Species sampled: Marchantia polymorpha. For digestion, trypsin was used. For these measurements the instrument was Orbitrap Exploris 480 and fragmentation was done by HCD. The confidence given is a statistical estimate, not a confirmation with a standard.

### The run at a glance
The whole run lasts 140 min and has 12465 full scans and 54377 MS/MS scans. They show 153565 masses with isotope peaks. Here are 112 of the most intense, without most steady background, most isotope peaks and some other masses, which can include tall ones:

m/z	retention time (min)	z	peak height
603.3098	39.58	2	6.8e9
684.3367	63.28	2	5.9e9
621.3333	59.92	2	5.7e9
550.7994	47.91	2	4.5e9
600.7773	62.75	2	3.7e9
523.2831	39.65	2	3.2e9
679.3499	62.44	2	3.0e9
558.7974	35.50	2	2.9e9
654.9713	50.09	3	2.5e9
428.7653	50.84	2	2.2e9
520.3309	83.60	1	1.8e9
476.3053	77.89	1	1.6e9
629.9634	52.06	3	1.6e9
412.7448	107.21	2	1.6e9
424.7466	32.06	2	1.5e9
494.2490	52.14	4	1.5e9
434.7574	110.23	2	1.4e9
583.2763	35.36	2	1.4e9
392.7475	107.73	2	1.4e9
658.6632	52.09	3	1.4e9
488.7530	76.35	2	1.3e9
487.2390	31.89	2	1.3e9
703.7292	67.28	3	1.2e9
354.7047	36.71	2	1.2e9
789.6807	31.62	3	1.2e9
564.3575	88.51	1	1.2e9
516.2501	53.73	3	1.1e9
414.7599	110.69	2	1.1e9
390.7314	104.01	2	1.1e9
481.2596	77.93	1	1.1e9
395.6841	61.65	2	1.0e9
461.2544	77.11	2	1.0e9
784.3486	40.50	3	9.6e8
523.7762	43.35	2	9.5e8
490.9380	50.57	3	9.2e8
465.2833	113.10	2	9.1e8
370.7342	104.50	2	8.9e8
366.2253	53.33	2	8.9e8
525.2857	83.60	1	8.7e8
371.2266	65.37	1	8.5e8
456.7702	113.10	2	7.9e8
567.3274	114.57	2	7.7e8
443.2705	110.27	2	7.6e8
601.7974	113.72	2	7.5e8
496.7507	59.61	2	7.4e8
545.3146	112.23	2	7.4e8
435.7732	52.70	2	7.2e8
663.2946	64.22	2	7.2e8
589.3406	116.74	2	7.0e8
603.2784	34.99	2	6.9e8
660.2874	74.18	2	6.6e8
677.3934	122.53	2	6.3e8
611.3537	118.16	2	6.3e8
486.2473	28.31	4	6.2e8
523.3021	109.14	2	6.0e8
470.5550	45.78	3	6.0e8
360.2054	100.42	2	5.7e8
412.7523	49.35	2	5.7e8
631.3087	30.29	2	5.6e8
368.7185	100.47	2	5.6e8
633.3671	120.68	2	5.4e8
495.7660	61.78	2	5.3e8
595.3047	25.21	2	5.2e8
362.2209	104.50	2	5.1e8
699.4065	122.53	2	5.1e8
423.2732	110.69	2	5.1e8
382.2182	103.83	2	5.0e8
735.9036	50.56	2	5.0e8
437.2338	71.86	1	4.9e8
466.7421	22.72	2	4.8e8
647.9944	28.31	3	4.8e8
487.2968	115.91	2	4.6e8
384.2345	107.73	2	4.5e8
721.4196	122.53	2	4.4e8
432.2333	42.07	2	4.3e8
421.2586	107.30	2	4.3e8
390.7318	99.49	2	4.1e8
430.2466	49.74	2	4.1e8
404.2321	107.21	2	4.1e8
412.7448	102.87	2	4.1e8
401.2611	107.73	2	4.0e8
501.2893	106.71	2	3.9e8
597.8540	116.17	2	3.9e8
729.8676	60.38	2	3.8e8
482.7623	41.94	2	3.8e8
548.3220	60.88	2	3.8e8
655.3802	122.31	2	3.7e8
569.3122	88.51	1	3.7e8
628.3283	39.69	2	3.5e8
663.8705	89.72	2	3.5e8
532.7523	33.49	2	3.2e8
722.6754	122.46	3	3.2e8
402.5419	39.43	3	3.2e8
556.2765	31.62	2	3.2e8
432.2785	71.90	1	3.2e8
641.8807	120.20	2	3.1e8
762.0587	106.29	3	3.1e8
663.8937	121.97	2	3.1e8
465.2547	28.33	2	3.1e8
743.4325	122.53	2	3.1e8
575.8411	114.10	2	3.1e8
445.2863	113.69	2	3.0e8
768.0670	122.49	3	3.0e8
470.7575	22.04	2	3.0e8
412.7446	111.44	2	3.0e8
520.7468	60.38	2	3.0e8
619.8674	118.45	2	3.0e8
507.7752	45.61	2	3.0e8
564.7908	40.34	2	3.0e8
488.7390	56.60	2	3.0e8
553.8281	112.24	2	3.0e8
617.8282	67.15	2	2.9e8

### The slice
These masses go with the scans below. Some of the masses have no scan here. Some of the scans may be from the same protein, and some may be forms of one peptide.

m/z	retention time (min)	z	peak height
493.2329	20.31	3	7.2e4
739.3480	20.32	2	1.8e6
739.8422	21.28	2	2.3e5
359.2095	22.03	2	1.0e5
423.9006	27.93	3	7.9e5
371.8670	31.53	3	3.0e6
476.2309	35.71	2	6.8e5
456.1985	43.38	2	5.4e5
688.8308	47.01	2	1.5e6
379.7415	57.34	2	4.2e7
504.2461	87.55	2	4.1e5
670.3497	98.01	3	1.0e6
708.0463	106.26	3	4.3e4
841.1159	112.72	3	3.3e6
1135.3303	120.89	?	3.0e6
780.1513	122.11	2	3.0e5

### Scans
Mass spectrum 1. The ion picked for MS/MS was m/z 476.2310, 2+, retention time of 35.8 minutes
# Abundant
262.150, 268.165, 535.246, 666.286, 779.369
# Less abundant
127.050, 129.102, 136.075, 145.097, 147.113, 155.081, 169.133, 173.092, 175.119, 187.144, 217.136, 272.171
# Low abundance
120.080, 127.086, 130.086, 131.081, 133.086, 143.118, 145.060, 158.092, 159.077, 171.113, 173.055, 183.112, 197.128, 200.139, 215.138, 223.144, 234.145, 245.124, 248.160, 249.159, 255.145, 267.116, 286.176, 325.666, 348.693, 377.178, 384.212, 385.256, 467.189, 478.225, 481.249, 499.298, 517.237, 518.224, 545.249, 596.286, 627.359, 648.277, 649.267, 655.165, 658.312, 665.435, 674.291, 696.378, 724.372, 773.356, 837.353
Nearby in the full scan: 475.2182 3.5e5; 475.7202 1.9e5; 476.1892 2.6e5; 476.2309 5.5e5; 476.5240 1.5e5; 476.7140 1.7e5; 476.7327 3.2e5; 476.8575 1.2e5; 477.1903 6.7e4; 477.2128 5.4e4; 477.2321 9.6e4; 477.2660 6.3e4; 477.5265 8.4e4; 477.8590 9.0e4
Putative peptide: ATLMGTDSR (secure, 99%)
Protein: t-SNARE coiled-coil homology domain-containing protein (AXG93_4382s1140, A0A176VNL5)
Peak assignments: y1 at 175.119; y2 at 262.150; y3 at 377.178; y4 at 478.225; y5 at 535.246; y6 at 666.286; y7 at 779.369; b2 at 173.092; b3 at 286.176; y1-NH3 at 158.092; y2-NH3 at 245.124; y5-H2O at 517.237; y5-NH3 at 518.224; y6-H2O at 648.277; b2-H2O at 155.081; b3-H2O at 268.165; a2 at 145.097; internal GT-CO at 131.081; internal GT at 159.077; internal TL-CO at 187.144; internal TL-H2O at 197.128; internal TL at 215.138

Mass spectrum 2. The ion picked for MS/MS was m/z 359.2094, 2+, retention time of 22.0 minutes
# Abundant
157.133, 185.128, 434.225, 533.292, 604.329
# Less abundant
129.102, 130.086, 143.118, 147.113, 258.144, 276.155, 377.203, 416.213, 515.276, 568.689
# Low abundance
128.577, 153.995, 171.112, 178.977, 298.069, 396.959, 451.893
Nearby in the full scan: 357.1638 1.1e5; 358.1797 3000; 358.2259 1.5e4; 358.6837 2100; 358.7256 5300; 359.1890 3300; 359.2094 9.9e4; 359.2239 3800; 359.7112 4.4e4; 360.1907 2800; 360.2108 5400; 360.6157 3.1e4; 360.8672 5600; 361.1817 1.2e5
Putative peptide: IAVGTEK (secure, 99%)
Protein: dihydrolipoyllysine-residue succinyltransferase (AXG93_3426s1290, A0A176VF59)
Peak assignments: y1 at 147.113; y2 at 276.155; y3 at 377.203; y4 at 434.225; y5 at 533.292; y6 at 604.329; b2 at 185.128; y1-H2O at 129.102; y1-NH3 at 130.086; y2-H2O at 258.144; y4-H2O at 416.213; y5-H2O at 515.276; a2 at 157.133; internal AV-CO at 143.118; internal AV at 171.112

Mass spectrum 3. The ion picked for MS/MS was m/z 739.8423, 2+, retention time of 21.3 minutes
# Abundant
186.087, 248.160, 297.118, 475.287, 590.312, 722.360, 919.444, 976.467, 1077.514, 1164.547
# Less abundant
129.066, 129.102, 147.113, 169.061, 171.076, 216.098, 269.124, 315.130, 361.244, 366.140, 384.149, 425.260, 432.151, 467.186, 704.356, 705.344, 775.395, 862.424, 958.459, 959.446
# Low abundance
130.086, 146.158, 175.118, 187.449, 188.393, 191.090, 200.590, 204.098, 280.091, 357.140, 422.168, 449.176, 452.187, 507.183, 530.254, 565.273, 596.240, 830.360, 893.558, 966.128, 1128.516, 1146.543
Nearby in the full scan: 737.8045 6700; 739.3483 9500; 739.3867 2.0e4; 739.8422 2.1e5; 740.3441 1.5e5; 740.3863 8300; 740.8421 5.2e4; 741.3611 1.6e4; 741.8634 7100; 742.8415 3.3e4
Putative peptide: EGQSTGGSANN(+0.98)NLTK (favoured, 75%) / EGQSTGGSANNN(+0.98)LTK (outside chance, 10%)
Same sequence; the site is what is uncertain.
Protein: non-specific serine/threonine protein kinase (Mp_3g18020, A0AAF6B223)
Peak assignments (best match): y1 at 147.113; y2 at 248.160; y3 at 361.244; y4 at 475.287; y5 at 590.312; y6 at 704.356; y7 at 775.395; y8 at 862.424; y9 at 919.444; y10 at 976.467; y11 at 1077.514; y12 at 1164.547; b3 at 315.130; y1-H2O at 129.102; y1-NH3 at 130.086; y10-H2O at 958.459; y10-NH3 at 959.446; y11-H2O^2+ at 530.254; y12-H2O at 1146.543; b2-H2O at 169.061; b3-H2O at 297.118; b4-H2O at 384.149; internal GQ at 186.087; internal QS at 216.098

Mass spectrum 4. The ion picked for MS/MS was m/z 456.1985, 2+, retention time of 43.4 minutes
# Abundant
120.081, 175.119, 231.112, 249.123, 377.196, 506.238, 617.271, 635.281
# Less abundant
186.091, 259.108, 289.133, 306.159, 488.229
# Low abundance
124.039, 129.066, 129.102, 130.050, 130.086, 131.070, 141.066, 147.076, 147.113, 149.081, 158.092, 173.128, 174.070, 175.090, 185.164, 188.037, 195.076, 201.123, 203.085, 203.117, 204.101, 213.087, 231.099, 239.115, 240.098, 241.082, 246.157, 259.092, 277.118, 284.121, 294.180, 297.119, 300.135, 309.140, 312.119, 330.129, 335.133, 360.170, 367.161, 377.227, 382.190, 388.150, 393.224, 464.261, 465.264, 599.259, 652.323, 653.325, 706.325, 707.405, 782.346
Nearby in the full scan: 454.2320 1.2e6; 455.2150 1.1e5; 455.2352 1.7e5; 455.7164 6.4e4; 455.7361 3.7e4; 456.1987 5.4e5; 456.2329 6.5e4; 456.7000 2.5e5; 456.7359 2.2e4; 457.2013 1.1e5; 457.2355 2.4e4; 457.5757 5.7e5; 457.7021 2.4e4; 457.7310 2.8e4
Putative peptide: EFEEAMR (secure, 99%)
Protein: t-SNARE coiled-coil homology domain-containing protein (AXG93_4382s1140, A0A176VNL5)
Peak assignments: y1 at 175.119; y2 at 306.159; y3 at 377.196; y4 at 506.238; y5 at 635.281; y6 at 782.346; b2 at 277.118; y1-NH3 at 158.092; y2-NH3 at 289.133; y3-NH3 at 360.170; y4-H2O at 488.229; y5-H2O at 617.271; y5-H2O^2+ at 309.140; b2-H2O at 259.108; b3-H2O at 388.150; a2 at 249.123; internal AM-CO at 175.090; internal AM at 203.085; internal EE-CO at 231.099; internal EE-H2O at 241.082; internal EE at 259.092; internal EEA-H2O at 312.119; internal EEA at 330.129; immonium F at 120.081

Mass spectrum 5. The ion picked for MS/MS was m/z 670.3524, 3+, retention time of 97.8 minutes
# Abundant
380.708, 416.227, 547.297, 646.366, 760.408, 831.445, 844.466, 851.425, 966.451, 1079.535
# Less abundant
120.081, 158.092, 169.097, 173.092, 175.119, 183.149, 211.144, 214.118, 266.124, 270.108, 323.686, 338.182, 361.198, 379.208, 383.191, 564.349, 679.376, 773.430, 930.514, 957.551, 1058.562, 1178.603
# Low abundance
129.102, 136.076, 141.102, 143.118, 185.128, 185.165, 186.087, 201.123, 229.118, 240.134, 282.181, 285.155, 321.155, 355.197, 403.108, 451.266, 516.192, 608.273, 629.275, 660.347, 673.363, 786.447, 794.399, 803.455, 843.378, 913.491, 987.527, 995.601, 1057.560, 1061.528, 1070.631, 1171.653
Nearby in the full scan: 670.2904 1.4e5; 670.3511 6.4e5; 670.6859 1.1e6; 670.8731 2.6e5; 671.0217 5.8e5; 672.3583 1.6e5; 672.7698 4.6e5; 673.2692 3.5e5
Putative peptide: HQLPAVNAVIDGDDIIYR (secure, 99%)
Protein: dihydrolipoyllysine-residue succinyltransferase (AXG93_3426s1290, A0A176VF59)
Peak assignments: y1 at 175.119; y2 at 338.182; y3 at 451.266; y4 at 564.349; y5 at 679.376; y6 at 794.399; y7 at 851.425; y8 at 966.451; y9 at 1079.535; y10 at 1178.603; b2 at 266.124; b3 at 379.208; b5 at 547.297; b6 at 646.366; b6^2+ at 323.686; b7 at 760.408; b7^2+ at 380.708; b8 at 831.445; b8^2+ at 416.227; b9 at 930.514; y1-NH3 at 158.092; y2-NH3 at 321.155; y9-H2O at 1061.528; b3-H2O at 361.198; b9-NH3 at 913.491; a8 at 803.455; internal PA-CO at 141.102; internal PA at 169.097; internal LP-CO at 183.149; internal NA at 186.087; internal ID-CO at 201.123; internal LP at 211.144; internal VN at 214.118; internal ID at 229.118; internal LPA at 282.181; internal AVN at 285.155; internal DGDD at 403.108; immonium Y at 136.076

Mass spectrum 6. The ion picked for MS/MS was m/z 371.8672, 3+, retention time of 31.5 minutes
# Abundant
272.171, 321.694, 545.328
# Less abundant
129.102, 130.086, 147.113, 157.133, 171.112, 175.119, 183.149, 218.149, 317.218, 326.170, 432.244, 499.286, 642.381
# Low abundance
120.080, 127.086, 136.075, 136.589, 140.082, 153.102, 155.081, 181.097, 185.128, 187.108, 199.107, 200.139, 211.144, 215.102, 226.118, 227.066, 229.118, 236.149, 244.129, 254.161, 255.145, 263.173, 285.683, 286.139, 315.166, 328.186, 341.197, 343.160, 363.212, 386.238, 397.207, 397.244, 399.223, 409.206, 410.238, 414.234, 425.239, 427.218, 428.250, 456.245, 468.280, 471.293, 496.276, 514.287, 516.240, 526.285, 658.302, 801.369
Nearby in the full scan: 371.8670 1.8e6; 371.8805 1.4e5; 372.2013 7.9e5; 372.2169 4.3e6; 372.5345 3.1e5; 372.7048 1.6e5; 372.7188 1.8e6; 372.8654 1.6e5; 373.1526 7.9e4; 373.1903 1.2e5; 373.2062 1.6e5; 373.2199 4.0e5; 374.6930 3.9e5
Putative peptide: AIKDAVEDPR (secure, 99%)
Protein: dihydrolipoyllysine-residue succinyltransferase (AXG93_3426s1290, A0A176VF59)
Peak assignments: y1 at 175.119; y2 at 272.171; y2^2+ at 136.589; y4 at 516.240; y7 at 801.369; b2 at 185.128; b4 at 428.250; b5 at 499.286; y2-H2O at 254.161; y2-NH3 at 255.145; b4-H2O at 410.238; a2 at 157.133; a5 at 471.293; internal DAV at 286.139; internal KDA at 315.166; internal KDAV at 414.234
Probably mixed in: TPIDVAK [z=2] - y1 at 147.113; b2 at 199.107; y2 at 218.149; y3 at 317.218; b4 at 427.218; y4 at 432.244; b5 at 526.285; y5 at 545.328; y6 at 642.381

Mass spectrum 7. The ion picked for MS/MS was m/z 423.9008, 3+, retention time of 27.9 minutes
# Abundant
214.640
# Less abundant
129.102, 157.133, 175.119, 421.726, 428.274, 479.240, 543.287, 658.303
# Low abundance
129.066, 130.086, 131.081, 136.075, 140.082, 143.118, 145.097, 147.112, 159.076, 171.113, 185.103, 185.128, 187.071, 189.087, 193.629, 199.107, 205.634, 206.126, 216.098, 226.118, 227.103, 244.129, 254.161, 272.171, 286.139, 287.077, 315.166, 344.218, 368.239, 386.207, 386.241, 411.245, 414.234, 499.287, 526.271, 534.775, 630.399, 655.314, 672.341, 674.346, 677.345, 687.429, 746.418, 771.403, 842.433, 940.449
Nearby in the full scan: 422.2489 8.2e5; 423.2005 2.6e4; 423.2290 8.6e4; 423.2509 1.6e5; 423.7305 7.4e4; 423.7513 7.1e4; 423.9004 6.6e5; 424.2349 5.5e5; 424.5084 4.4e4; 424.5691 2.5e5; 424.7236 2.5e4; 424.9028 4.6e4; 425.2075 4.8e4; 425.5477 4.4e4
Relative to scan 6, the neutral mass is about 156.10 Da heavier. The peaks in common include scan 6's b2, b5 and y1. Shifted by that mass, divided by the ion's charge: scan 6's y2 to 428.274 (y3 here), y2^2+ to 214.640 (y3^2+ here), y4 to 672.341 (y5 here).
Putative peptide: AIKDAVEDPRR (secure, 99%)
Protein: dihydrolipoyllysine-residue succinyltransferase (AXG93_3426s1290, A0A176VF59)
Peak assignments: y1 at 175.119; y3 at 428.274; y3^2+ at 214.640; y5 at 672.341; y6 at 771.403; y6^2+ at 386.207; y7^2+ at 421.726; y8^2+ at 479.240; y9^2+ at 543.287; b2 at 185.128; b5 at 499.287; y3-NH3 at 411.245; y3-NH3^2+ at 206.126; y4-NH3 at 526.271; y5-NH3 at 655.314; y8-NH3 at 940.449; y9-NH3^2+ at 534.775; a2 at 157.133; internal AV-CO at 143.118; internal DA-CO at 159.076; internal AV at 171.113; internal DA at 187.071; internal KD at 244.129; internal PR at 254.161; internal DAV at 286.139; internal KDA at 315.166; internal KDAV at 414.234

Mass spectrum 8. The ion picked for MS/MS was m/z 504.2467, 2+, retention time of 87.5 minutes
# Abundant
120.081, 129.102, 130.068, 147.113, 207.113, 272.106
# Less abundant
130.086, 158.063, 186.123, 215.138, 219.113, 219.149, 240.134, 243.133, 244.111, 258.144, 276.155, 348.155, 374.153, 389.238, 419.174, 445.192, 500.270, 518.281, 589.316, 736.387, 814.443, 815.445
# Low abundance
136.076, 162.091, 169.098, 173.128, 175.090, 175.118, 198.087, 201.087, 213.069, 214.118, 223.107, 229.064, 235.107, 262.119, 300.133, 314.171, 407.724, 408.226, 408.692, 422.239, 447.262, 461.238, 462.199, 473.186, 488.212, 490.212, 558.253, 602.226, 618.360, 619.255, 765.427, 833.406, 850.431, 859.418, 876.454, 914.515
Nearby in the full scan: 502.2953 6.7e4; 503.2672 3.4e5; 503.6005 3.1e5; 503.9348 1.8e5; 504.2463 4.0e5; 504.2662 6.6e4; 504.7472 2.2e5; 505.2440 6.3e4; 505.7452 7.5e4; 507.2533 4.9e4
Putative peptide: (+26.02)-MNFAEIEK (probable, 90%)
Protein: dihydrolipoyllysine-residue succinyltransferase (AXG93_3426s1290, A0A176VF59)
Peak assignments: y1 at 147.113; y2 at 276.155; y3 at 389.238; y4 at 518.281; y5 at 589.316; y6 at 736.387; y7 at 850.431; b1 at 158.063; b2 at 272.106; b3 at 419.174; b4 at 490.212; b5 at 619.255; y1-H2O at 129.102; y1-NH3 at 130.086; y2-H2O at 258.144; y4-H2O at 500.270; y7-NH3 at 833.406; b4-NH3 at 473.186; b5-NH3 at 602.226; a1 at 130.068; a2 at 244.111; internal AE at 201.087; internal EI-CO at 215.138; internal FA at 219.113; internal EI at 243.133; internal NF at 262.119; internal AEI at 314.171; internal FAE at 348.155; internal FAEI at 461.238; internal NFAE at 462.199; immonium F at 120.081

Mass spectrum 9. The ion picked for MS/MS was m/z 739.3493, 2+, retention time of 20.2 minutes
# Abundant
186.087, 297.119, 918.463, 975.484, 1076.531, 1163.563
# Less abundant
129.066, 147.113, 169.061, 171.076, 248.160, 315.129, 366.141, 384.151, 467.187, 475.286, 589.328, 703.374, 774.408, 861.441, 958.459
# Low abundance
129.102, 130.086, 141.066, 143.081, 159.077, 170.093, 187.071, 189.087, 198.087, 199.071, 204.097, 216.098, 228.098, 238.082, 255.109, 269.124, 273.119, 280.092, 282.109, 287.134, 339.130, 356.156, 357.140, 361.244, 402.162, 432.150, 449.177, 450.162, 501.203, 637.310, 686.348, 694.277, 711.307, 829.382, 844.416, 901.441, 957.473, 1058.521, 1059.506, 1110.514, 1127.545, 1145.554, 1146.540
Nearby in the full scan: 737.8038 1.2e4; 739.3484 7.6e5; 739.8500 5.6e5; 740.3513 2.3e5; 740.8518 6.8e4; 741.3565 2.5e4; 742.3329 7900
Putative peptide: EGQSTGGSANNNLTK (secure, 99%)
Protein: non-specific serine/threonine protein kinase (Mp_3g18020, A0AAF6B223)
Peak assignments: y1 at 147.113; y2 at 248.160; y3 at 361.244; y4 at 475.286; y5 at 589.328; y6 at 703.374; y7 at 774.408; y8 at 861.441; y9 at 918.463; y10 at 975.484; y11 at 1076.531; y12 at 1163.563; b2 at 187.071; b3 at 315.129; b4 at 402.162; y1-H2O at 129.102; y1-NH3 at 130.086; y6-NH3 at 686.348; y8-NH3 at 844.416; y9-NH3 at 901.441; y10-H2O at 957.473; y10-NH3 at 958.459; y11-H2O at 1058.521; y11-NH3 at 1059.506; y12-H2O at 1145.554; y12-NH3 at 1146.540; y13-H2O^2+ at 637.310; b2-H2O at 169.061; b3-H2O at 297.119; b4-H2O at 384.151; a2 at 159.077; a3 at 287.134; internal ST-H2O at 171.076; internal GQ at 186.087; internal ST at 189.087; internal QS-H2O at 198.087; internal QS at 216.098; internal GQS-H2O at 255.109; internal GQS at 273.119

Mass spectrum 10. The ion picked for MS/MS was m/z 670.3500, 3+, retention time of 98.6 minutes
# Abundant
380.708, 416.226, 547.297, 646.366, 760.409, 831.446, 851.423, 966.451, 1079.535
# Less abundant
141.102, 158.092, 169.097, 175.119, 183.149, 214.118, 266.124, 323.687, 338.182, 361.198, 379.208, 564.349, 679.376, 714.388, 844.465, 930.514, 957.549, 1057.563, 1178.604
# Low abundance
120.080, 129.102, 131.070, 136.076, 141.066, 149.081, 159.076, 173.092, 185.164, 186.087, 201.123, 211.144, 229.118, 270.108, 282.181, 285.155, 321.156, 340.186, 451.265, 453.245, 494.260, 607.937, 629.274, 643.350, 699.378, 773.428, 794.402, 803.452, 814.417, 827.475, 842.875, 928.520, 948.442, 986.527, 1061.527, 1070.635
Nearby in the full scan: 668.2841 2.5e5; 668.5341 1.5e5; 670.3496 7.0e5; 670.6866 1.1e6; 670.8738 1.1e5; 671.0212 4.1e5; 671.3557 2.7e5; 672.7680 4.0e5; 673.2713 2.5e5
The same precursor as scan 5. Shared peaks include scan 5's y3, y4, y5, y6, y7, y8, y9 and y10.
Putative peptide: HQLPAVNAVIDGDDIIYR (secure, 99%)
Protein: dihydrolipoyllysine-residue succinyltransferase (AXG93_3426s1290, A0A176VF59)
Peak assignments: y1 at 175.119; y2 at 338.182; y3 at 451.265; y4 at 564.349; y5 at 679.376; y6 at 794.402; y7 at 851.423; y8 at 966.451; y9 at 1079.535; y10 at 1178.604; b2 at 266.124; b3 at 379.208; b5 at 547.297; b6 at 646.366; b6^2+ at 323.687; b7 at 760.409; b7^2+ at 380.708; b8 at 831.446; b8^2+ at 416.226; b9 at 930.514; y1-NH3 at 158.092; y2-NH3 at 321.156; y8-H2O at 948.442; y9-H2O at 1061.527; b3-H2O at 361.198; b8-NH3 at 814.417; a8 at 803.452; internal PA-CO at 141.102; internal PA at 169.097; internal LP-CO at 183.149; internal NA at 186.087; internal ID-CO at 201.123; internal LP at 211.144; internal VN at 214.118; internal ID at 229.118; internal LPA at 282.181; internal AVN at 285.155; internal PAVNA at 453.245; immonium Y at 136.076

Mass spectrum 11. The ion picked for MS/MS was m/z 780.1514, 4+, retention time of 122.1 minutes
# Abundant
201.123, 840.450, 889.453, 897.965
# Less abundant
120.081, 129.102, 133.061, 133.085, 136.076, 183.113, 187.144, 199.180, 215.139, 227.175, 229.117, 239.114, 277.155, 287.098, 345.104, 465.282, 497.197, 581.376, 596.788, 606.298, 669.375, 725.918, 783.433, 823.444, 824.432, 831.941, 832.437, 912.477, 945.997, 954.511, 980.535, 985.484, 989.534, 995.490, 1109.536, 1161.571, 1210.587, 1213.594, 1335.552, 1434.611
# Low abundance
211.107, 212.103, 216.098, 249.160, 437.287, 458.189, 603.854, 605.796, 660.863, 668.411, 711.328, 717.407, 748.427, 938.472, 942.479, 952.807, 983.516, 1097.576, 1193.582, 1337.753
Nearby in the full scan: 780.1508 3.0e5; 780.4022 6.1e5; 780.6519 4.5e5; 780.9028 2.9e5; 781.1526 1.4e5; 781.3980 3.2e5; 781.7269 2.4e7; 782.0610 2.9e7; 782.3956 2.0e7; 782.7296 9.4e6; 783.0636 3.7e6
Putative peptide: unidentified

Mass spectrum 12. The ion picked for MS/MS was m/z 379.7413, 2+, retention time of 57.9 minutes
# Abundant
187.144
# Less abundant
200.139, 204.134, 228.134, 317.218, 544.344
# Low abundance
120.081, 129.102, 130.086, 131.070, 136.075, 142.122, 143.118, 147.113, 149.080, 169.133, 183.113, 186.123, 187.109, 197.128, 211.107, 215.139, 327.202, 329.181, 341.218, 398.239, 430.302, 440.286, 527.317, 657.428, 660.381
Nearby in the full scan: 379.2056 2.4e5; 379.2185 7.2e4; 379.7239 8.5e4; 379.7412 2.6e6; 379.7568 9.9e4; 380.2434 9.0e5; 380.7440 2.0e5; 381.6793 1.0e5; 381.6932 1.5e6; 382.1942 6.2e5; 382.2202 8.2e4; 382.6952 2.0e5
Putative peptide: TINILGK (secure, 99%)
Protein: dihydrolipoyllysine-residue succinyltransferase (AXG93_3426s1290, A0A176VF59)
Peak assignments: y1 at 147.113; y2 at 204.134; y3 at 317.218; y4 at 430.302; y5 at 544.344; y6 at 657.428; b2 at 215.139; b3 at 329.181; y1-H2O at 129.102; y1-NH3 at 130.086; y2-H2O at 186.123; y2-NH3 at 187.109; y5-NH3 at 527.317; b2-H2O at 197.128; a2 at 187.144; internal IN-CO at 200.139; internal IN at 228.134; internal INI at 341.218; internal NILG at 398.239

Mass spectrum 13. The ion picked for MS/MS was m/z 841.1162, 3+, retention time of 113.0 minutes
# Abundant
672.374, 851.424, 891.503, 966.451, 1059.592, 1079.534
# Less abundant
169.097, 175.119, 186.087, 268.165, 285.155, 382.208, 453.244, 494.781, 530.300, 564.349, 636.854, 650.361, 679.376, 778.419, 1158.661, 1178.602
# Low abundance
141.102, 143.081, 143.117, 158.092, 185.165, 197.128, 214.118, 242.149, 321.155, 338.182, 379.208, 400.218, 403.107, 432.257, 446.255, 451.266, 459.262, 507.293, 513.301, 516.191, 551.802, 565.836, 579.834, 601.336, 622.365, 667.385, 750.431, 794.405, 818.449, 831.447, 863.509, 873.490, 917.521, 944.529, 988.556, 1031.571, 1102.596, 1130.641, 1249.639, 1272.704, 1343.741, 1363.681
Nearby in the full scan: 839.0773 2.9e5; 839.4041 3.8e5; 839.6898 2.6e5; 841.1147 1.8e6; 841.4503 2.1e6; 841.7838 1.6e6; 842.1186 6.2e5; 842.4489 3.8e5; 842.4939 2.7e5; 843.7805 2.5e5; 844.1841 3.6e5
Compared with scan 5, the neutral mass is about 512.29 Da heavier. The peaks in common include scan 5's y3, y4, y5, y6, y7, y8, y9 and y10. Shifted by that mass, divided by the ion's charge: that scan's b2 to 778.419 (b8 here), b3 to 891.503 (b9 here), b5 to 1059.592 (b11 here), b6 to 1158.661 (b12 here), b6^2+ to 579.834 (b12^2+ here).
Putative peptide: AAVSALHQLPAVNAVIDGDDIIYR (secure, 99%)
Protein: dihydrolipoyllysine-residue succinyltransferase (AXG93_3426s1290, A0A176VF59)
Peak assignments: y1 at 175.119; y2 at 338.182; y3 at 451.266; y4 at 564.349; y5 at 679.376; y6 at 794.405; y7 at 851.424; y8 at 966.451; y9 at 1079.534; y10 at 1178.602; y11 at 1249.639; y12 at 1363.681; b2 at 143.081; b3 at 242.149; b5 at 400.218; b6 at 513.301; b7 at 650.361; b8 at 778.419; b9 at 891.503; b9^2+ at 446.255; b10 at 988.556; b10^2+ at 494.781; b11 at 1059.592; b11^2+ at 530.300; b12 at 1158.661; b12^2+ at 579.834; b13 at 1272.704; b13^2+ at 636.854; b14 at 1343.741; b14^2+ at 672.374; y1-NH3 at 158.092; y2-NH3 at 321.155; b5-H2O at 382.208; b9-H2O at 873.490; a7 at 622.365; a9 at 863.509; internal PA-CO at 141.102; internal PA at 169.097; internal NA at 186.087; internal VN at 214.118; internal PAV at 268.165; internal AVN at 285.155; internal LHQ at 379.208; internal DGDD at 403.107; internal PAVNA at 453.244

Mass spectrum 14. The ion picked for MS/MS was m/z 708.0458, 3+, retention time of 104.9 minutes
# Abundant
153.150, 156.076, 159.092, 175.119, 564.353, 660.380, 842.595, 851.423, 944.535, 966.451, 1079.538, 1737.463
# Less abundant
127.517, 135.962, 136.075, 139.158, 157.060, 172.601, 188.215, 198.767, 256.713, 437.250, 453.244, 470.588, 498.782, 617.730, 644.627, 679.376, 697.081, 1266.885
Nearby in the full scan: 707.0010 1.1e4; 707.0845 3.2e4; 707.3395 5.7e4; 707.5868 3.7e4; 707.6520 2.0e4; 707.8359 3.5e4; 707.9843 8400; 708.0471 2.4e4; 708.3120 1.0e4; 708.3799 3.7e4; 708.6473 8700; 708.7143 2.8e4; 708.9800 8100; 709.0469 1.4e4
Relative to scan 5, this peptide measures about 113.08 Da heavier. The peaks in common include scan 5's y1, y4, y5, y7, y8 and y9. Shifted by that mass, divided by the ion's charge: scan 5's b5 to 660.380 (b6 here), b7^2+ to 437.250 (b8^2+ here), b8 to 944.535 (b9 here).
Putative peptide: LHQLPAVNAVIDGDDIIYR (secure, 99%)
Protein: dihydrolipoyllysine-residue succinyltransferase (AXG93_3426s1290, A0A176VF59)
Peak assignments: y1 at 175.119; y4 at 564.353; y5 at 679.376; y7 at 851.423; y8 at 966.451; y9 at 1079.538; b6 at 660.380; b8^2+ at 437.250; b9 at 944.535; internal PAVNA at 453.244; immonium Y at 136.075

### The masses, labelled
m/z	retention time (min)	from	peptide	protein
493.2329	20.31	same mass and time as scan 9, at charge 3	EGQSTGGSANNNLTK	non-specific serine/threonine protein kinase (A0AAF6B223)
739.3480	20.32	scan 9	EGQSTGGSANNNLTK	non-specific serine/threonine protein kinase (A0AAF6B223)
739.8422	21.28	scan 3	EGQSTGGSANN(+0.98)NLTK (site uncertain)	non-specific serine/threonine protein kinase (A0AAF6B223)
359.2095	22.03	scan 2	IAVGTEK	dihydrolipoyllysine-residue succinyltransferase (A0A176VF59)
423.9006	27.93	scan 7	AIKDAVEDPRR	dihydrolipoyllysine-residue succinyltransferase (A0A176VF59)
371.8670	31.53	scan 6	AIKDAVEDPR	dihydrolipoyllysine-residue succinyltransferase (A0A176VF59)
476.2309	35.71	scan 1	ATLMGTDSR	t-SNARE coiled-coil homology domain-containing protein (A0A176VNL5)
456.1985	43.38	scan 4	EFEEAMR	t-SNARE coiled-coil homology domain-containing protein (A0A176VNL5)
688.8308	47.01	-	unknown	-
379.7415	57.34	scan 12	TINILGK	dihydrolipoyllysine-residue succinyltransferase (A0A176VF59)
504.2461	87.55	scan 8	(+26.02)-MNFAEIEK	dihydrolipoyllysine-residue succinyltransferase (A0A176VF59)
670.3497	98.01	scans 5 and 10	HQLPAVNAVIDGDDIIYR	dihydrolipoyllysine-residue succinyltransferase (A0A176VF59)
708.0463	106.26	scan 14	LHQLPAVNAVIDGDDIIYR	dihydrolipoyllysine-residue succinyltransferase (A0A176VF59)
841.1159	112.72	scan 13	AAVSALHQLPAVNAVIDGDDIIYR	dihydrolipoyllysine-residue succinyltransferase (A0A176VF59)
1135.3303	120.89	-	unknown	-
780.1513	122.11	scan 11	unknown	-

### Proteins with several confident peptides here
- Scans 1 and 4: 2 peptides of t-SNARE coiled-coil homology domain-containing protein (AXG93_4382s1140, A0A176VNL5). These scans cover residues 12-18 and 109-117 of its 275 residues.
- Scans 2, 5, 6, 7, 8, 10, 12, 13 and 14: 8 peptides of dihydrolipoyllysine-residue succinyltransferase (AXG93_3426s1290, A0A176VF59). These scans cover residues 304-327, 334-340, 353-367 and 453-463 of its 468 residues.